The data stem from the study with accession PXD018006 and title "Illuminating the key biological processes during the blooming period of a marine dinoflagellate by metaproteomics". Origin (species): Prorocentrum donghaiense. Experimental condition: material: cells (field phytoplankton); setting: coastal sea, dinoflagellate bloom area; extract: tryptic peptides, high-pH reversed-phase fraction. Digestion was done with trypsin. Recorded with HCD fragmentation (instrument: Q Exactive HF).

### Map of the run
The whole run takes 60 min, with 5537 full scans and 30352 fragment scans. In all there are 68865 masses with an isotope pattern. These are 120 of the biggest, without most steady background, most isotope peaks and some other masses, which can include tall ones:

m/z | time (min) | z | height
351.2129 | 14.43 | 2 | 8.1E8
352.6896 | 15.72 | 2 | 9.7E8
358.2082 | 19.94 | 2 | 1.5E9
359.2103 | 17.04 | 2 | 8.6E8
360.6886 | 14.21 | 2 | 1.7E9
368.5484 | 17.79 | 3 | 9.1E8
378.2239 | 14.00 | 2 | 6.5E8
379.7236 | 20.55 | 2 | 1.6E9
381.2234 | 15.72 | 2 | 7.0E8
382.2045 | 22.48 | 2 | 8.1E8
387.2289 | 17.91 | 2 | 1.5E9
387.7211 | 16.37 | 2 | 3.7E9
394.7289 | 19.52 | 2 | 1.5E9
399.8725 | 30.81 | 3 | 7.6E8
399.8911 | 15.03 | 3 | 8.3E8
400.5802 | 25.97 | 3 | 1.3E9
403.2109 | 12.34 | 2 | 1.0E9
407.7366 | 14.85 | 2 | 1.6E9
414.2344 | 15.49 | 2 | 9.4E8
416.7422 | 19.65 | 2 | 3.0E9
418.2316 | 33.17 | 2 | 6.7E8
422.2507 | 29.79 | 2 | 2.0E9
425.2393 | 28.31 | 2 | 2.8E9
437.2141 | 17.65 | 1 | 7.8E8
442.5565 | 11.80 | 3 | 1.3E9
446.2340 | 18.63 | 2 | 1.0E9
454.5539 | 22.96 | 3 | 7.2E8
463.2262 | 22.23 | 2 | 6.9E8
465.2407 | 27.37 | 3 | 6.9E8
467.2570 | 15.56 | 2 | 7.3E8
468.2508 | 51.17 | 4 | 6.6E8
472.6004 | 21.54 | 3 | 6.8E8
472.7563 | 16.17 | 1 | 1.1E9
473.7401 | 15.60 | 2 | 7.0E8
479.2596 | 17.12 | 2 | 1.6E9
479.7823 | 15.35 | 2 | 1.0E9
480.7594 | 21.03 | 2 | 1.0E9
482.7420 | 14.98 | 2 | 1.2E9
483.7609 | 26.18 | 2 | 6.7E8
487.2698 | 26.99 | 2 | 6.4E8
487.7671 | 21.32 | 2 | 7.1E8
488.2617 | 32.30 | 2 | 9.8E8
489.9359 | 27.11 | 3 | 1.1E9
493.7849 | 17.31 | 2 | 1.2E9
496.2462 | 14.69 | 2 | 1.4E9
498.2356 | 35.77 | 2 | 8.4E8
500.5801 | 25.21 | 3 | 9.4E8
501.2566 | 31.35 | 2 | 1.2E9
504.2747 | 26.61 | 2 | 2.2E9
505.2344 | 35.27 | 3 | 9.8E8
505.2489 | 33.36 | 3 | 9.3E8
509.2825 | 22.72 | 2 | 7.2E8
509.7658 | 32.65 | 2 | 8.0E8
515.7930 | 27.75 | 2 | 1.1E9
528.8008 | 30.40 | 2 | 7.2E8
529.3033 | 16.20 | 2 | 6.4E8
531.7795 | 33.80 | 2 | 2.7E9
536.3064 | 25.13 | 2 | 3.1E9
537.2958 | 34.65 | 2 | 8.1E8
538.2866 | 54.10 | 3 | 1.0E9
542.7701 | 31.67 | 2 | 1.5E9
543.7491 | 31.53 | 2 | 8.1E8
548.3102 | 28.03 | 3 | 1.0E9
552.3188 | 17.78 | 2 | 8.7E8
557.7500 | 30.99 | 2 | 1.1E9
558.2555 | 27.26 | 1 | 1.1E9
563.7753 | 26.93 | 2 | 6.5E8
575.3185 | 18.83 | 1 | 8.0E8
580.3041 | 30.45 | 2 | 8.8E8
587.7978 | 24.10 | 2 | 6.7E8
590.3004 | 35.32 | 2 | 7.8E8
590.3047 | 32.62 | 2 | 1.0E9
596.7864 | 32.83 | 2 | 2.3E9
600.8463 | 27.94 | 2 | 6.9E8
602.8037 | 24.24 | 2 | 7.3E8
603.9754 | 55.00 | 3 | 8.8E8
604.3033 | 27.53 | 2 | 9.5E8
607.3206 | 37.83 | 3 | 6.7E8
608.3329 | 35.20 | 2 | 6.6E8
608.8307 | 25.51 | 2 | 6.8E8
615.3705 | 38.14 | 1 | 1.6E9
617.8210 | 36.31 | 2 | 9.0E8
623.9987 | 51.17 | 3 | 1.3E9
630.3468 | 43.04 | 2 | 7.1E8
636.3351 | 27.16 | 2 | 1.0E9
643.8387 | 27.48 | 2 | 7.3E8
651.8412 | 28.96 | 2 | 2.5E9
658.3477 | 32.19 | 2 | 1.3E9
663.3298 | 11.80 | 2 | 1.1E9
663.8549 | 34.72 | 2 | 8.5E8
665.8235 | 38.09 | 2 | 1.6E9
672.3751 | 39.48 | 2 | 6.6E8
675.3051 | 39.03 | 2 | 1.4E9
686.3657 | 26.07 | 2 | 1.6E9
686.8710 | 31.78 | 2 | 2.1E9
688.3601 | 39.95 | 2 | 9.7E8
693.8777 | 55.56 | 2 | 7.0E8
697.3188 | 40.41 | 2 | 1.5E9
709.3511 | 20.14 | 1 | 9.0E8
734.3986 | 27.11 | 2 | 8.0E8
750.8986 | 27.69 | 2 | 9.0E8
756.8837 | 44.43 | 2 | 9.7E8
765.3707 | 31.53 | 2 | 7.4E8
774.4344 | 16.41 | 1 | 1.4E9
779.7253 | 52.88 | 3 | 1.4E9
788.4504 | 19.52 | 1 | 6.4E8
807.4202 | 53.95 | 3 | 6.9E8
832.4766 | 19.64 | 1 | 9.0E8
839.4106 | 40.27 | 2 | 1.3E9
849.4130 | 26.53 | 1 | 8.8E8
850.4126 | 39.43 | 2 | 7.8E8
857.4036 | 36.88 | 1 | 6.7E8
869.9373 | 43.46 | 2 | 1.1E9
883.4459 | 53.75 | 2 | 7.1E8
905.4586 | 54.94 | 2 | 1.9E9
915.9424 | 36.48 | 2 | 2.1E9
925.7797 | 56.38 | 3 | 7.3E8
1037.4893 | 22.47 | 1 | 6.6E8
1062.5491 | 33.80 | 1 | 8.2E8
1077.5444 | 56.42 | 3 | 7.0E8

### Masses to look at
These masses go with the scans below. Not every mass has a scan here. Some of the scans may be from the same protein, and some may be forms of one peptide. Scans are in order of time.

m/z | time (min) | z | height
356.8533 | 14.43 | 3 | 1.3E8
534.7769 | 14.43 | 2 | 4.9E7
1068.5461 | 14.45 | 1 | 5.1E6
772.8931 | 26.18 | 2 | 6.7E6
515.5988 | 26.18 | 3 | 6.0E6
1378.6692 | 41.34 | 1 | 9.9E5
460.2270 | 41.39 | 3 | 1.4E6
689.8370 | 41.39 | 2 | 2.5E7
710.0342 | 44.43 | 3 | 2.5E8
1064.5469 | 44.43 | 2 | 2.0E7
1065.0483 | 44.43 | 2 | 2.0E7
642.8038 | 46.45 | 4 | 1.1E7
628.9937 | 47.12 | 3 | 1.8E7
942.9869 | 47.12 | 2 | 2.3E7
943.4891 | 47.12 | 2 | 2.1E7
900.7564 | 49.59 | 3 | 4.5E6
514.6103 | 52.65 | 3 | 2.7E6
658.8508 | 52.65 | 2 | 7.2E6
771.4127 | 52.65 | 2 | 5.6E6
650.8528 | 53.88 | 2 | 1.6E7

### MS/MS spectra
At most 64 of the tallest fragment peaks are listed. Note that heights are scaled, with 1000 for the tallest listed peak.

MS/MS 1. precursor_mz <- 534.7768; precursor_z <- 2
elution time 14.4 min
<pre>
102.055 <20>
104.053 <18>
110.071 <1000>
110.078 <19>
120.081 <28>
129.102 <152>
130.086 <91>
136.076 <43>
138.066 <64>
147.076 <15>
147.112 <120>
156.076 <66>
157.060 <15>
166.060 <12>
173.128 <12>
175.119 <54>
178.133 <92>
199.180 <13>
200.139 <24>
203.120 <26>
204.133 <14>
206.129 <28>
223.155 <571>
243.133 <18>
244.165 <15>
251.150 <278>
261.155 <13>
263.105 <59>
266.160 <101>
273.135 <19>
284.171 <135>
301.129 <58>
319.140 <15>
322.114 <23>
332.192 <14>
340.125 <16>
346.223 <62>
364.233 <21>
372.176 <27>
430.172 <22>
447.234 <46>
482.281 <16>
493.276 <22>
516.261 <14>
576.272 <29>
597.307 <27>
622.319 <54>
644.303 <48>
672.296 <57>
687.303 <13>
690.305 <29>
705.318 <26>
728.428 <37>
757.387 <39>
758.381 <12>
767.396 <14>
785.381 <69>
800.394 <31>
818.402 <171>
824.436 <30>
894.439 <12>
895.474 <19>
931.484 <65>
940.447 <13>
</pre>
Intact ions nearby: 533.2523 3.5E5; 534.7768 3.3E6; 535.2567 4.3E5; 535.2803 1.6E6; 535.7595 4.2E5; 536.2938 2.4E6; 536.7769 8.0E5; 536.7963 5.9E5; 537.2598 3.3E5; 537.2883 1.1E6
Matched peaks:
147.112  y1 +K
284.171  y2 +H
447.234  y3 +Y
576.272  y4 +E
705.318  y5 +E
818.402  y6 +L
931.484  y7 +I
251.150  b2 +HI
364.233  b3 +L
493.276  b4 +E
622.319  b5 +E
785.381  b6 +Y
129.102  y1-H2O
130.086  y1-NH3
266.160  y2-H2O
687.303  y5-H2O
800.394  y6-H2O
346.223  b3-H2O
223.155  a2
757.387  a6
243.133  internal LE
273.135  internal YH-CO
301.129  internal YH
372.176  internal LEE
430.172  internal EYH
102.055  imm. E
110.071  imm. H
136.076  imm. Y
Best hit: HILEEYHK, very strong, 99%
Source protein: FAD/NAD(P)-binding domain-containing protein (PCOR1329_LOCUS173, A0ABN9PA78, Prorocentrum cordatum)

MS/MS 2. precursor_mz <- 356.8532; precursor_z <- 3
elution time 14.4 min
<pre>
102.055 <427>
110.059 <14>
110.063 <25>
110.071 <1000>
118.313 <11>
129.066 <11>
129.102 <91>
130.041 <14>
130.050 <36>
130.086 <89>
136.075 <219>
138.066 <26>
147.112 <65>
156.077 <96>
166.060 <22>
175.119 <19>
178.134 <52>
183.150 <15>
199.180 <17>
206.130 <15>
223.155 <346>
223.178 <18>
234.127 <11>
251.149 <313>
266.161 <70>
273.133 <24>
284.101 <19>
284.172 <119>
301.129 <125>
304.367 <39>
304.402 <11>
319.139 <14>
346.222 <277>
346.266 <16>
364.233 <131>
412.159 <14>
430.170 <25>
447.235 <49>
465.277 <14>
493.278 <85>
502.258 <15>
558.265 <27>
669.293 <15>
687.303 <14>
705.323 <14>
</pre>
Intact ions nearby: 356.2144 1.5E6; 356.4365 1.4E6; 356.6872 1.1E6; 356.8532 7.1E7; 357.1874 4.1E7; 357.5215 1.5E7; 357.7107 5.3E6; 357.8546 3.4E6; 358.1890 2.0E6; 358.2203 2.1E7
Same neutral mass as scan 1, at another charge and at about the same time. Recurring here: scan 1's b2, b3, b4, y1, y2, y3 and y5.
Matched peaks:
147.112  y1 +K
284.172  y2 +H
447.235  y3 +Y
705.323  y5 +EE
251.149  b2 +HI
364.233  b3 +L
493.278  b4 +E
129.102  y1-H2O
130.086  y1-NH3
266.161  y2-H2O
558.265  y4-H2O
687.303  y5-H2O
346.222  b3-H2O
223.155  a2
273.133  internal YH-CO
301.129  internal YH
412.159  internal EYH-H2O
430.170  internal EYH
102.055  imm. E
110.071  imm. H
136.075  imm. Y
Best hit: HILEEYHK, very strong, 99%
Source protein: FAD/NAD(P)-binding domain-containing protein (PCOR1329_LOCUS173, A0ABN9PA78, Prorocentrum cordatum)

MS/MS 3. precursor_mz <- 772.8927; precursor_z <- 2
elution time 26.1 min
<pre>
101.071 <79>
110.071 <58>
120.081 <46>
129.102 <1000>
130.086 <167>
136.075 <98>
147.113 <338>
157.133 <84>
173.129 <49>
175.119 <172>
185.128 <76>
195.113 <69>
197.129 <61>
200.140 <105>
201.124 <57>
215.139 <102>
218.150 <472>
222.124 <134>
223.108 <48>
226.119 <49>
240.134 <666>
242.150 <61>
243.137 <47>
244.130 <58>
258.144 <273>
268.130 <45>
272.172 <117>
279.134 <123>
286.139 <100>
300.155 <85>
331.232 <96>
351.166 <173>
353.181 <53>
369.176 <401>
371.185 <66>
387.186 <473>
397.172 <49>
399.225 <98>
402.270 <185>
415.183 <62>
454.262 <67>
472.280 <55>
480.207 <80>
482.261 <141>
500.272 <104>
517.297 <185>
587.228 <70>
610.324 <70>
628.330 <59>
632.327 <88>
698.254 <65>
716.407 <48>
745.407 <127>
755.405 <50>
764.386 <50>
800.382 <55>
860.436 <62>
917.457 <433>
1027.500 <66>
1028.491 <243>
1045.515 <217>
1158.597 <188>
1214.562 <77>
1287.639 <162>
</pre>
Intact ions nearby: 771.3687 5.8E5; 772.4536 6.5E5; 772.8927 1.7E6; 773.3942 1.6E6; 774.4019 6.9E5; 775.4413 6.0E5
Matched peaks:
147.113  y1 +K
218.150  y2 +A
331.232  y3 +I
402.270  y4 +A
517.297  y5 +D
632.327  y6 +D
745.407  y7 +I
860.436  y8 +D
917.457  y9 +G
1045.515  y10 +Q
1158.597  y11 +I
1287.639  y12 +E
258.144  b2 +EK
387.186  b3 +E
500.272  b4 +I
628.330  b5 +Q
800.382  b7 +GD
1028.491  b9 +ID
1214.562  b11 +DA
129.102  y1-H2O
130.086  y1-NH3
200.140  y2-H2O
201.124  y2-NH3
1027.500  y10-H2O
240.134  b2-H2O
369.176  b3-H2O
482.261  b4-H2O
610.324  b5-H2O
764.386  prec-NH3++
157.133  internal AI-CO
185.128  internal AI
242.150  internal IQ
286.139  internal GDI
300.155  internal DAI
415.183  internal IDDA
101.071  imm. Q
Best hit: EKEIQGDIDDAIAK, very strong, 99%
Source protein: Uncharacterized protein (PCOR1329_LOCUS76056, A0ABN9XEL0, Prorocentrum cordatum)

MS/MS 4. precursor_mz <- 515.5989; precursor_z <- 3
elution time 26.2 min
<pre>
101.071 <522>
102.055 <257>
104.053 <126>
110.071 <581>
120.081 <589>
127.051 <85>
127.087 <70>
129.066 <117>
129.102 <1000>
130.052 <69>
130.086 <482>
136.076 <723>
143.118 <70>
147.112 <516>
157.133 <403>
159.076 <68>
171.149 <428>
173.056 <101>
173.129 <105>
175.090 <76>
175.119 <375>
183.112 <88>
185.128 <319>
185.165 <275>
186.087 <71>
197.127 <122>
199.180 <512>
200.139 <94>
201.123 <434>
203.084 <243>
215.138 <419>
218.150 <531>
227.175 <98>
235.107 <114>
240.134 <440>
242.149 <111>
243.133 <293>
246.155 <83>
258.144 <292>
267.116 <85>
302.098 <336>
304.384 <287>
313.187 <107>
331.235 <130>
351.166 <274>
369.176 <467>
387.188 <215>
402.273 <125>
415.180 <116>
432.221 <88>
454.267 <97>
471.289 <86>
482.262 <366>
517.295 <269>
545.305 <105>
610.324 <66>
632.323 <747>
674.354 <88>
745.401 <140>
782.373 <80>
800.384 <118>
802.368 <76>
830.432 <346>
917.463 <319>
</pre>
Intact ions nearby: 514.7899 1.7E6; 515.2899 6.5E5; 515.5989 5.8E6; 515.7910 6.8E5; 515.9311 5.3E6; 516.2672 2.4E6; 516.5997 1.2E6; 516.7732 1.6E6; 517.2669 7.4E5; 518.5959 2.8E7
Same neutral mass as scan 3, in a different charge state and at about the same time. Shared peaks include that scan's y1, y2, y3, y4, y5, y6, y7 and y9.
Matched peaks:
147.112  y1 +K
218.150  y2 +A
331.235  y3 +I
402.273  y4 +A
517.295  y5 +D
632.323  y6 +D
745.401  y7 +I
917.463  y9 +GD
258.144  b2 +EK
387.188  b3 +E
800.384  b7
129.102  y1-H2O
130.086  y1-NH3
200.139  y2-H2O
201.123  y2-NH3
240.134  b2-H2O
369.176  b3-H2O
482.262  b4-H2O
610.324  b5-H2O
782.373  b7-H2O
102.055  a1
302.098  internal DDA
415.180  internal IDDA
101.071  imm. Q
Best hit: EKEIQGDIDDAIAK, very strong, 99%
Source protein: Uncharacterized protein (PCOR1329_LOCUS76056, A0ABN9XEL0, Prorocentrum cordatum)

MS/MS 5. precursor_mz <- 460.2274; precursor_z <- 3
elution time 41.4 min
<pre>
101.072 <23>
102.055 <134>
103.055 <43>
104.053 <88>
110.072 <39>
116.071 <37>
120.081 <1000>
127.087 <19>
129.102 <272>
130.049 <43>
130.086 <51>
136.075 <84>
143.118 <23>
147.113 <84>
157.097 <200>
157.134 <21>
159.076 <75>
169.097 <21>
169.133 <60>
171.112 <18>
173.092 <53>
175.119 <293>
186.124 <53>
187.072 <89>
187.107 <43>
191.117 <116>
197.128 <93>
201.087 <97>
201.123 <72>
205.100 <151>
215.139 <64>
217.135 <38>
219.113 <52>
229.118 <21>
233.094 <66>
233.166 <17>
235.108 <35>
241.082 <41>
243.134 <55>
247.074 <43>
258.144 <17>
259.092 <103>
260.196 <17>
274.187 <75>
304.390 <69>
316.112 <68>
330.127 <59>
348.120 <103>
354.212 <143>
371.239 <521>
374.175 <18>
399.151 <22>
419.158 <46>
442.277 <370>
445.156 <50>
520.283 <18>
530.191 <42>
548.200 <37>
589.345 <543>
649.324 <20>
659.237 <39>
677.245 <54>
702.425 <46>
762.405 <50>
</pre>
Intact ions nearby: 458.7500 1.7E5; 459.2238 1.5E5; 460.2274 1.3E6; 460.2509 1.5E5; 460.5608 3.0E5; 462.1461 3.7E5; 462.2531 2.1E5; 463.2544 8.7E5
Matched peaks:
175.119  y1 +R
274.187  y2 +V
371.239  y3 +P
186.124  y3++
442.277  y4 +A
589.345  y5 +F
702.425  y6 +I
233.094  b2 +TM
348.120  b3 +D
419.158  b4 +A
548.200  b5 +E
677.245  b6 +E
354.212  y3-NH3
530.191  b5-H2O
659.237  b6-H2O
205.100  a2
159.076  internal DA-CO
169.097  internal AP
169.133  internal PV-CO
173.092  internal AE-CO
187.072  internal DA
191.117  internal FA-CO
197.128  internal PV
201.087  internal AE
215.139  internal EI-CO
219.113  internal FA
241.082  internal EE-H2O
243.134  internal EI
247.074  internal MD
259.092  internal EE
316.112  internal DAE
330.127  internal AEE
445.156  internal DAEE
102.055  imm. E
104.053  imm. M
120.081  imm. F
Best hit: TMDAEEIFAPVR, very strong, 99%
Source protein: NAD(P)(+)--arginine ADP-ribosyltransferase (PCOR1329_LOCUS14491, A0ABN9QY30, Prorocentrum cordatum)

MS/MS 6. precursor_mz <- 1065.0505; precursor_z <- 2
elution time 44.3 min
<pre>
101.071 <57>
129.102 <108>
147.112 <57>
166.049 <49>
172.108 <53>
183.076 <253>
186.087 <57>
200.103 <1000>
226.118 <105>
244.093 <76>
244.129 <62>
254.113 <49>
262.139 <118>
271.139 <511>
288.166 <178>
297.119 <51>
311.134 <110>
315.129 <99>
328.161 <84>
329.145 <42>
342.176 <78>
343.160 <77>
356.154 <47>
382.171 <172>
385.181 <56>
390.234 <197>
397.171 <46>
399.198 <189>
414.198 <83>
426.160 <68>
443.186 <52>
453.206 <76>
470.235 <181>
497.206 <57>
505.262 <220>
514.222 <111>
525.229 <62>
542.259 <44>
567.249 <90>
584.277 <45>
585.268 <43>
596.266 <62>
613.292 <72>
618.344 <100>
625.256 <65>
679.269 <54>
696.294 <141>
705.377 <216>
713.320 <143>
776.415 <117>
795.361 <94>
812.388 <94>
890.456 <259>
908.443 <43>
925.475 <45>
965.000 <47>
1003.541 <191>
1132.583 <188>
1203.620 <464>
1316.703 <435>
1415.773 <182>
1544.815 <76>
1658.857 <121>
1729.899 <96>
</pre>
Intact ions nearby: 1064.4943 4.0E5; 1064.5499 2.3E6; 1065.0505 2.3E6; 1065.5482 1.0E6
Matched peaks:
147.112  y1 +K
262.139  y2 +D
390.234  y3 +K
505.262  y4 +D
618.344  y5 +I
705.377  y6 +S
776.415  y7 +A
890.456  y8 +N
1003.541  y9 +I
1132.583  y10 +E
1203.620  y11 +A
1316.703  y12 +I
1415.773  y13 +V
1544.815  y14 +E
1658.857  y15 +N
1729.899  y16 +A
965.000  y18++ +AQ
200.103  b2 +AQ
271.139  b3 +A
399.198  b4 +Q
470.235  b5 +A
584.277  b6 +N
713.320  b7 +E
812.388  b8 +V
925.475  b9 +I
129.102  y1-H2O
244.129  y2-H2O
183.076  b2-NH3
254.113  b3-NH3
382.171  b4-NH3
453.206  b5-NH3
567.249  b6-NH3
696.294  b7-NH3
795.361  b8-NH3
908.443  b9-NH3
172.108  a2
186.087  internal AN
244.093  internal NE
297.119  internal ANE-H2O
315.129  internal ANE
328.161  internal QAQ
343.160  internal NEV
385.181  internal AQAN
414.198  internal ANEV
443.186  internal QANE
101.071  imm. Q
Best hit: AQAQANEVIAEINASIDKDK with an M+1 precursor, very strong, 99%
Source protein: Uncharacterized protein (PCOR1329_LOCUS76056, A0ABN9XEL0, Prorocentrum cordatum)

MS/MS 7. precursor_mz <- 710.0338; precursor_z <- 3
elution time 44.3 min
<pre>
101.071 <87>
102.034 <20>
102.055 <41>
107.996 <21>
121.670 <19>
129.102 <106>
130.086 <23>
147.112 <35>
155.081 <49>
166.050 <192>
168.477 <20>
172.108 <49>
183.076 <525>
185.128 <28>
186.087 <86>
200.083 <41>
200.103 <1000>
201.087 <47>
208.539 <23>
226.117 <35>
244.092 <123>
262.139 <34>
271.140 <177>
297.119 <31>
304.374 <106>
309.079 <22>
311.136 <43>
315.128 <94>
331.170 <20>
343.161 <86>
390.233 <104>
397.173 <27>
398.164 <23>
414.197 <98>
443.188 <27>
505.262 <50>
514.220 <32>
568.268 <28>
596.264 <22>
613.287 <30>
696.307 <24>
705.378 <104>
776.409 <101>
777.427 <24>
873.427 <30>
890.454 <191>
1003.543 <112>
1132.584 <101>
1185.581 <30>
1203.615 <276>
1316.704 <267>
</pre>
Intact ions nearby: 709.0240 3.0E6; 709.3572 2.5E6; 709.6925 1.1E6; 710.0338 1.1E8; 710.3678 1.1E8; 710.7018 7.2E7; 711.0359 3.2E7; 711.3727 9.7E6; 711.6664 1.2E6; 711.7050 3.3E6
Matched peaks:
147.112  y1 +K
262.139  y2 +D
390.233  y3 +K
505.262  y4 +D
705.378  y6 +SI
776.409  y7 +A
890.454  y8 +N
1003.543  y9 +I
1132.584  y10 +E
1203.615  y11 +A
1316.704  y12 +I
200.103  b2 +AQ
271.140  b3 +A
129.102  y1-H2O
130.086  y1-NH3
873.427  y8-NH3
183.076  b2-NH3
172.108  a2
185.128  internal IA
186.087  internal AN
201.087  internal AE
244.092  internal NE
297.119  internal ANE-H2O
315.128  internal ANE
343.161  internal NEV
414.197  internal ANEV
443.188  internal QANE
101.071  imm. Q
102.055  imm. E
Best hit: AQAQANEVIAEINASIDKDK, very strong, 99%
Source protein: Uncharacterized protein (PCOR1329_LOCUS76056, A0ABN9XEL0, Prorocentrum cordatum)

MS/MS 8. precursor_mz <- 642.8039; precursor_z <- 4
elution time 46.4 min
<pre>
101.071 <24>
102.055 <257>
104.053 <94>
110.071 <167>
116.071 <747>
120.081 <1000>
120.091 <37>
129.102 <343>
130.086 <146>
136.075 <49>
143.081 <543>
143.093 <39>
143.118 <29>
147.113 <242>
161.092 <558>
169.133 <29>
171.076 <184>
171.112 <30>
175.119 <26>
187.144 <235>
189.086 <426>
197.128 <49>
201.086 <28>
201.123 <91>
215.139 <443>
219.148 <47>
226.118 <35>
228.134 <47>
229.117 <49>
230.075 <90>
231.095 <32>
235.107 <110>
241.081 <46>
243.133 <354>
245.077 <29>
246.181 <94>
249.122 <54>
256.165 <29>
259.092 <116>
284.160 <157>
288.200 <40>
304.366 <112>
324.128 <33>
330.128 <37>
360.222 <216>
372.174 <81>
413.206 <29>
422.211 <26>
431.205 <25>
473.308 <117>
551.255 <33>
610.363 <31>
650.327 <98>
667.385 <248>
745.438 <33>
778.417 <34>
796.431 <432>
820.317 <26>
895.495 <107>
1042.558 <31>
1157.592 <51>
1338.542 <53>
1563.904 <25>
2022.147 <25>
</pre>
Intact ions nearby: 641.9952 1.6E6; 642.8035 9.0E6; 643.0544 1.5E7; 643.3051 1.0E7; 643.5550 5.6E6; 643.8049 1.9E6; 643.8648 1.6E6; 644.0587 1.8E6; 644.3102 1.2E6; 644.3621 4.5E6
Matched peaks: none
Best hit: unidentified

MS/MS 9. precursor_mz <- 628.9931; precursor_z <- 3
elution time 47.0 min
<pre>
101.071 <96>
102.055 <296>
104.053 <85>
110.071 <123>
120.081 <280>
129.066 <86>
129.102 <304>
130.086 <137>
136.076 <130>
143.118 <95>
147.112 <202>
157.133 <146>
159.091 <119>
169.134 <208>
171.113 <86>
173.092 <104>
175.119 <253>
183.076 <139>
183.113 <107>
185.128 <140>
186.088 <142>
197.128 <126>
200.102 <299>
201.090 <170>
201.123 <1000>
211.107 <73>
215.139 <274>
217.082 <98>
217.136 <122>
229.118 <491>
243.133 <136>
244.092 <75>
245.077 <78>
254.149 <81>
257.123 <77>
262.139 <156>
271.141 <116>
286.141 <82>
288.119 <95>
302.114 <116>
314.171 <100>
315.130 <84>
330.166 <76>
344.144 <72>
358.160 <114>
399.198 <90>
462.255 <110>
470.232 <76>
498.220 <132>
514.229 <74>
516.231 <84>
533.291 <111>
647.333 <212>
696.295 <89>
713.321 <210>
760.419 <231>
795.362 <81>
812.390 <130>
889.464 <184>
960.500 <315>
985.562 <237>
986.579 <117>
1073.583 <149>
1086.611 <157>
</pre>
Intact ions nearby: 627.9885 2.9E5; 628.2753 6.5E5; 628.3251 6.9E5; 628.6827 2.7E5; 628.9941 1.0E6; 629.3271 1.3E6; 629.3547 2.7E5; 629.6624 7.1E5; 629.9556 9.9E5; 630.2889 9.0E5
Relative to scan 7, the neutral mass is about 243.12 Da lighter. The peaks in common include that scan's b2, b3, y1 and y2. Moved by the same mass: that scan's y6 to 462.255 (y4 here), y7 to 533.291 (y5 here), y8 to 647.333 (y6 here), y9 to 760.419 (y7 here), y10 to 889.464 (y8 here).
Matched peaks:
147.112  y1 +K
262.139  y2 +D
462.255  y4 +SI
533.291  y5 +A
647.333  y6 +N
760.419  y7 +I
889.464  y8 +E
960.500  y9 +A
1073.583  y10 +I
200.102  b2 +AQ
271.141  b3 +A
399.198  b4 +Q
470.232  b5 +A
713.321  b7 +NE
812.390  b8 +V
129.102  y1-H2O
130.086  y1-NH3
183.076  b2-NH3
696.295  b7-NH3
795.362  b8-NH3
314.171  internal IAE
315.130  internal ANE
101.071  imm. Q
102.055  imm. E
Best hit: AQAQANEVIAEINASIDK, very strong, 99%
Source protein: Uncharacterized protein (PCOR1329_LOCUS76056, A0ABN9XEL0, Prorocentrum cordatum)

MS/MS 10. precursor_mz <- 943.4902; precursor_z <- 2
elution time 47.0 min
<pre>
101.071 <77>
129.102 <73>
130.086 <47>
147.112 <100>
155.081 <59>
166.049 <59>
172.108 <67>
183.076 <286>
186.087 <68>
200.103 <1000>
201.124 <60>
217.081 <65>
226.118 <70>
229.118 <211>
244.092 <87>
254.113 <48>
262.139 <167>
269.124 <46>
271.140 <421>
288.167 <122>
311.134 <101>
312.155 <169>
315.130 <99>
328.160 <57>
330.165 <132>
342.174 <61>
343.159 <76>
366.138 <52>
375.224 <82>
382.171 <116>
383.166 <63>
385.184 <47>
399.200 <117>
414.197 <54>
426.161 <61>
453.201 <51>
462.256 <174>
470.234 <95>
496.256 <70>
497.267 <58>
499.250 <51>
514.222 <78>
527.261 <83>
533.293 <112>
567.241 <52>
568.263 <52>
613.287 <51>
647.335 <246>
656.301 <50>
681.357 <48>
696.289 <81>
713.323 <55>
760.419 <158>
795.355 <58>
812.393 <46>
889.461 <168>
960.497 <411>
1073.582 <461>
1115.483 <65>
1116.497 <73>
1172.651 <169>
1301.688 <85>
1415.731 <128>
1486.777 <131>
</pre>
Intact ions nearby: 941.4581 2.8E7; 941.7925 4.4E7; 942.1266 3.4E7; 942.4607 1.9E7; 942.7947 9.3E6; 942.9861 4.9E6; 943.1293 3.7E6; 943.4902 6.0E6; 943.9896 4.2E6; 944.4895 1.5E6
Matched peaks:
147.112  y1 +K
262.139  y2 +D
375.224  y3 +I
462.256  y4 +S
533.293  y5 +A
647.335  y6 +N
760.419  y7 +I
889.461  y8 +E
960.497  y9 +A
1073.582  y10 +I
1172.651  y11 +V
1301.688  y12 +E
1415.731  y13 +N
1486.777  y14 +A
200.103  b2 +AQ
271.140  b3 +A
399.200  b4 +Q
470.234  b5 +A
713.323  b7 +NE
812.393  b8 +V
129.102  y1-H2O
130.086  y1-NH3
183.076  b2-NH3
254.113  b3-NH3
382.171  b4-NH3
696.289  b7-NH3
795.355  b8-NH3
172.108  a2
186.087  internal AN
201.124  internal SI
229.118  internal EV
244.092  internal NE
315.130  internal ANE
328.160  internal QAQ
343.159  internal NEV
385.184  internal AQAN
414.197  internal ANEV
101.071  imm. Q
Best hit: AQAQANEVIAEINASIDK with an M+1 precursor, very strong, 99%
Source protein: Uncharacterized protein (PCOR1329_LOCUS76056, A0ABN9XEL0, Prorocentrum cordatum)

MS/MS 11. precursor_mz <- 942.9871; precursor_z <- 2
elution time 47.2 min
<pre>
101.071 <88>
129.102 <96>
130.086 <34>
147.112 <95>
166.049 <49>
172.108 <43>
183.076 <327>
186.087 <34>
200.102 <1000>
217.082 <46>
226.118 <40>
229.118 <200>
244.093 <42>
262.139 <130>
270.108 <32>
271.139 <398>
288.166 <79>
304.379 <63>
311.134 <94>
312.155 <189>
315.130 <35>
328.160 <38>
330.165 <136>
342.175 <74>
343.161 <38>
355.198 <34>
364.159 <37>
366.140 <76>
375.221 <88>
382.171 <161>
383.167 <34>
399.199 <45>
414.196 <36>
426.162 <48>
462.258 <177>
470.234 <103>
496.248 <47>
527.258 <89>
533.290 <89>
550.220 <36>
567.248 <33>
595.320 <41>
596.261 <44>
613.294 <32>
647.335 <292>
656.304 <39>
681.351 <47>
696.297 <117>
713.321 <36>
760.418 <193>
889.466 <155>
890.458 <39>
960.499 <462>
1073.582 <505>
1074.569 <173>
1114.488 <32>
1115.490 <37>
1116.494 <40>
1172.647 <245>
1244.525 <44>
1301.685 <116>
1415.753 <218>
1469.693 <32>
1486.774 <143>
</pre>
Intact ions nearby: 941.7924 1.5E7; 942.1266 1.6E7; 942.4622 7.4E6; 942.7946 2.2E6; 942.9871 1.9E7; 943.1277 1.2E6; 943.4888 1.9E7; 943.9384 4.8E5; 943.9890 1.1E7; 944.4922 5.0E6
The same neutral mass as scan 9, at another charge and at about the same time. The peaks in common include scan 9's y2, y4, y5, y6, y7, y8, y9 and y10.
Matched peaks:
147.112  y1 +K
262.139  y2 +D
375.221  y3 +I
462.258  y4 +S
533.290  y5 +A
647.335  y6 +N
760.418  y7 +I
889.466  y8 +E
960.499  y9 +A
1073.582  y10 +I
1172.647  y11 +V
1301.685  y12 +E
1415.753  y13 +N
1486.774  y14 +A
200.102  b2 +AQ
271.139  b3 +A
399.199  b4 +Q
470.234  b5 +A
713.321  b7 +NE
129.102  y1-H2O
130.086  y1-NH3
183.076  b2-NH3
382.171  b4-NH3
567.248  b6-NH3
696.297  b7-NH3
172.108  a2
186.087  internal AN
229.118  internal EV
244.093  internal NE
315.130  internal ANE
328.160  internal QAQ
343.161  internal NEV
414.196  internal ANEV
101.071  imm. Q
Best hit: AQAQANEVIAEINASIDK, very strong, 99%
Source protein: Uncharacterized protein (PCOR1329_LOCUS76056, A0ABN9XEL0, Prorocentrum cordatum)

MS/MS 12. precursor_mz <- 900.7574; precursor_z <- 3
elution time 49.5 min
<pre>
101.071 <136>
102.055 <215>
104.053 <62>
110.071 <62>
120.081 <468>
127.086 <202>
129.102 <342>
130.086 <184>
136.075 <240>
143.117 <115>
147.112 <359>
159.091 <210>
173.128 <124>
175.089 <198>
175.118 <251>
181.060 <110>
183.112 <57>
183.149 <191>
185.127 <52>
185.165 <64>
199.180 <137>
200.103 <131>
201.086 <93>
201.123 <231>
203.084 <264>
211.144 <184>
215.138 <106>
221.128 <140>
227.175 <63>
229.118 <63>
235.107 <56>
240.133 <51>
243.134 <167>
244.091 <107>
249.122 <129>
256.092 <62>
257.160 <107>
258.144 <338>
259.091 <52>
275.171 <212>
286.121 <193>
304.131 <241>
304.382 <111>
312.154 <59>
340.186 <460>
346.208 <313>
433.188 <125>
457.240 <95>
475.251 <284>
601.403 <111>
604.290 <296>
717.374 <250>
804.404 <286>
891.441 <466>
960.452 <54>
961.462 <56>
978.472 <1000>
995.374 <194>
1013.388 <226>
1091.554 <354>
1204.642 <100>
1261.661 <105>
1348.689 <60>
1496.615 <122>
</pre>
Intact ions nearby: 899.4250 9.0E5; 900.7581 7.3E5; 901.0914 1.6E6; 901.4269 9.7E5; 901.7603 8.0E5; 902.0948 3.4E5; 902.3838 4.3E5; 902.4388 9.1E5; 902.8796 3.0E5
Matched peaks: none
Best hit: no reliable match

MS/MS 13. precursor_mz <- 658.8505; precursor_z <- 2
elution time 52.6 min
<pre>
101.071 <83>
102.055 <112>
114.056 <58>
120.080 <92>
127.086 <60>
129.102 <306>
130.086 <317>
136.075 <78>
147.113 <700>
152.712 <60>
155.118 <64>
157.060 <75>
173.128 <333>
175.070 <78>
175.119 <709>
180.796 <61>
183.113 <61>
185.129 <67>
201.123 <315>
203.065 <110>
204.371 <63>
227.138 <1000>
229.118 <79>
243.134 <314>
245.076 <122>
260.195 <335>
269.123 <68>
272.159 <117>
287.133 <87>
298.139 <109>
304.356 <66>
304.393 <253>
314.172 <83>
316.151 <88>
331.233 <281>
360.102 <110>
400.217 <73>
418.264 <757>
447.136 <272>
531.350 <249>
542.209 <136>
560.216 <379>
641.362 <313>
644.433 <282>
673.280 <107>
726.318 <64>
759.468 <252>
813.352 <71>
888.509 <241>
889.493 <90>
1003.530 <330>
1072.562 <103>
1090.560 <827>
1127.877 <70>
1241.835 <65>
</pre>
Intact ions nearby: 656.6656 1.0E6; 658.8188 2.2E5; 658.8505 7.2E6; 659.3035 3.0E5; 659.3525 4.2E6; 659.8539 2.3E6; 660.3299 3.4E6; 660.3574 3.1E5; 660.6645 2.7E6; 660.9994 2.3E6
Matched peaks:
147.113  y1 +K
260.195  y2 +I
331.233  y3 +A
418.264  y4 +S
531.350  y5 +L
644.433  y6 +L
759.468  y7 +D
888.509  y8 +E
1003.530  y9 +D
1090.560  y10 +S
114.056  b1 +[Acetyl]-A
227.138  b2 +L
314.172  b3 +S
673.280  b6 +DED
129.102  y1-H2O
130.086  y1-NH3
1072.562  y10-H2O
173.128  internal LS-CO
175.070  internal SD-CO
183.113  internal LS-H2O
185.129  internal AI
201.123  internal LS
203.065  internal SD
229.118  internal DL
245.076  internal DE
272.159  internal LSA
298.139  internal LSD-H2O
316.151  internal LSD
360.102  internal DED
447.136  internal SDED
102.055  imm. E
Best hit: [Acetyl]-ALSDEDLLSAIK, very strong, 99%
Source protein: Stalled ribosome sensor GCN1-like N-terminal domain-containing protein (PCOR1329_LOCUS24799, A0ABN9S081, Prorocentrum cordatum)

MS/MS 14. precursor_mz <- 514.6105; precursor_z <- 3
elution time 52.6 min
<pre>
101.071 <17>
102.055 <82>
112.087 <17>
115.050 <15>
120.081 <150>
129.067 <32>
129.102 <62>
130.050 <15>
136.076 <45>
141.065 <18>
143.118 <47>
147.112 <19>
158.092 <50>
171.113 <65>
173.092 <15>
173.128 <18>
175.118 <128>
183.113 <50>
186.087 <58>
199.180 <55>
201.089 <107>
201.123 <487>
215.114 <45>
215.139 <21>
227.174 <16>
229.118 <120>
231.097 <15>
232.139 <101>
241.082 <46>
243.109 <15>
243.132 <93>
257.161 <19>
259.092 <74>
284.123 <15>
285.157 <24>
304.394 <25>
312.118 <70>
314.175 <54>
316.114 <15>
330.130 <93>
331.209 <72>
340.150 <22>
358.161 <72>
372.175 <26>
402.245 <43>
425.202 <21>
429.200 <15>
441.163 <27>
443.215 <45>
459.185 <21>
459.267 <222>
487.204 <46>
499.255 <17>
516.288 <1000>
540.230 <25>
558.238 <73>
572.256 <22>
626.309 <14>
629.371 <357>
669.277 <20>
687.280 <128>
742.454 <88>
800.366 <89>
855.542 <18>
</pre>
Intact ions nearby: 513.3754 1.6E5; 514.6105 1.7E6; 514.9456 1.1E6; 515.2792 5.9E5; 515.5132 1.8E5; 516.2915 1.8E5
Matched peaks:
175.118  y1 +R
232.139  y2 +G
331.209  y3 +V
402.245  y4 +A
459.267  y5 +G
516.288  y6 +G
629.371  y7 +L
742.454  y8 +L
855.542  y9 +L
229.118  b2 +DL
358.161  b3 +E
487.204  b4 +E
558.238  b5 +A
687.280  b6 +E
800.366  b7 +L
158.092  y1-NH3
215.114  y2-NH3
499.255  y6-NH3
340.150  b3-H2O
540.230  b5-H2O
669.277  b6-H2O
201.123  a2
101.071  internal GA-CO
115.050  internal GG
129.067  internal GA
143.118  internal LG-CO
171.113  internal LG
173.092  internal EA-CO
186.087  internal GGA
199.180  internal LL-CO
201.089  internal EA
215.139  internal LE-CO
227.174  internal LL
231.097  internal EE-CO
241.082  internal EE-H2O
243.132  internal LE
259.092  internal EE
285.157  internal GGAV
312.118  internal EEA-H2O
330.130  internal EEA
372.175  internal LEE
443.215  internal LEEA
102.055  imm. E
112.087  imm. R-NH3
Best hit: DLEEAELLLGGAVGR, very strong, 99%
Source protein: Tetratricopeptide repeat protein (PCOR1329_LOCUS13068, A0ABN9QSN9, Prorocentrum cordatum)

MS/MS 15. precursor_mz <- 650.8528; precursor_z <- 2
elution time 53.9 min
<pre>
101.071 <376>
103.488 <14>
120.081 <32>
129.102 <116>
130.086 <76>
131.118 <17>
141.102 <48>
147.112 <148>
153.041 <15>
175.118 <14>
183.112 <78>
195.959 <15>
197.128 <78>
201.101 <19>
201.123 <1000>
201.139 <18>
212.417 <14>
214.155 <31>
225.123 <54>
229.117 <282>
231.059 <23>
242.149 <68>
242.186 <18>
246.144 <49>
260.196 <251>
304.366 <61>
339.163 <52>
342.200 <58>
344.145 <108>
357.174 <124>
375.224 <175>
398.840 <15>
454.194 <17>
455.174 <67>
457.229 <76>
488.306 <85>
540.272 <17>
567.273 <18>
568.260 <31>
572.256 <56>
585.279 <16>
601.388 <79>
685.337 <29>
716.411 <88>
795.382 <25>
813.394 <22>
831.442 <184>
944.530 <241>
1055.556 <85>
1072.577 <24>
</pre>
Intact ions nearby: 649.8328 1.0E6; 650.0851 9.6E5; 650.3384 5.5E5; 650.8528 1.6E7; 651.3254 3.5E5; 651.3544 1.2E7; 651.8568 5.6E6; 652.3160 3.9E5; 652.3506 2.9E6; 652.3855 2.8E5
Matched peaks:
147.112  y1 +K
260.196  y2 +L
375.224  y3 +D
488.306  y4 +L
601.388  y5 +L
716.411  y6 +D
831.442  y7 +D
944.530  y8 +L
1072.577  y9 +Q
229.117  b2 +DL
357.174  b3 +Q
585.279  b5 +LD
813.394  b7 +DL
129.102  y1-H2O
130.086  y1-NH3
242.186  y2-H2O
1055.556  y9-NH3
339.163  b3-H2O
567.273  b5-H2O
568.260  b5-NH3
795.382  b7-H2O
201.123  a2
214.155  internal LQ-CO
231.059  internal DD
242.149  internal LQ
342.200  internal DLL
344.145  internal LDD
457.229  internal LDDL
101.071  imm. Q
Best hit: DLQLDDLLDLK, moderate, 75%

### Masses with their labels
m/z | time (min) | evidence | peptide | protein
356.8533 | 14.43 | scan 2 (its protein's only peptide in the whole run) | HILEEYHK | FAD/NAD(P)-binding domain-containing protein (A0ABN9PA78) (rests on one peptide)
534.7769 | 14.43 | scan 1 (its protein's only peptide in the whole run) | HILEEYHK | FAD/NAD(P)-binding domain-containing protein (A0ABN9PA78) (rests on one peptide)
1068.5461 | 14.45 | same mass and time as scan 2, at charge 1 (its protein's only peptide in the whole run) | HILEEYHK | FAD/NAD(P)-binding domain-containing protein (A0ABN9PA78) (rests on one peptide)
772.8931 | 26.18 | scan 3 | EKEIQGDIDDAIAK | Uncharacterized protein (A0ABN9XEL0)
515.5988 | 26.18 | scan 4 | EKEIQGDIDDAIAK | Uncharacterized protein (A0ABN9XEL0)
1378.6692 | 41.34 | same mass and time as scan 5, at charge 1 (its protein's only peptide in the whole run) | TMDAEEIFAPVR | NAD(P)(+)--arginine ADP-ribosyltransferase (A0ABN9QY30) (rests on one peptide)
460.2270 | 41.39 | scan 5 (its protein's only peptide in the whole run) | TMDAEEIFAPVR | NAD(P)(+)--arginine ADP-ribosyltransferase (A0ABN9QY30) (rests on one peptide)
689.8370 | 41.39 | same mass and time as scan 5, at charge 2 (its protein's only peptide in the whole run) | TMDAEEIFAPVR | NAD(P)(+)--arginine ADP-ribosyltransferase (A0ABN9QY30) (rests on one peptide)
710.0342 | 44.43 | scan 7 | AQAQANEVIAEINASIDKDK | Uncharacterized protein (A0ABN9XEL0)
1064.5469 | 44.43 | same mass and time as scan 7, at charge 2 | AQAQANEVIAEINASIDKDK | Uncharacterized protein (A0ABN9XEL0)
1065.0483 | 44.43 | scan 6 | AQAQANEVIAEINASIDKDK with an M+1 precursor | Uncharacterized protein (A0ABN9XEL0)
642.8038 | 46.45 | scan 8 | no label | -
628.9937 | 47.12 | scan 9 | AQAQANEVIAEINASIDK | Uncharacterized protein (A0ABN9XEL0)
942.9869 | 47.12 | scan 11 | AQAQANEVIAEINASIDK | Uncharacterized protein (A0ABN9XEL0)
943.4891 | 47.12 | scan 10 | AQAQANEVIAEINASIDK with an M+1 precursor | Uncharacterized protein (A0ABN9XEL0)
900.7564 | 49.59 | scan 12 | no label | -
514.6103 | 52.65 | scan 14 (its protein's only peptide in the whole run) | DLEEAELLLGGAVGR | Tetratricopeptide repeat protein (A0ABN9QSN9) (rests on one peptide)
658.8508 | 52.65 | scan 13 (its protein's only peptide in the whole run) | [Acetyl]-ALSDEDLLSAIK | Stalled ribosome sensor GCN1-like N-terminal domain-containing protein (A0ABN9S081) (rests on one peptide)
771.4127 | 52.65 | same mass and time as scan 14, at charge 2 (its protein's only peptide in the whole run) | DLEEAELLLGGAVGR | Tetratricopeptide repeat protein (A0ABN9QSN9) (rests on one peptide)
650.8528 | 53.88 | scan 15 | DLQLDDLLDLK (uncertain) | -

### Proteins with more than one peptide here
- Scans 3, 4, 6, 7, 9, 10 and 11: 3 peptides of Uncharacterized protein (PCOR1329_LOCUS76056, A0ABN9XEL0, Prorocentrum cordatum). These scans cover residues 54-67 and 81-100 of its 172 residues.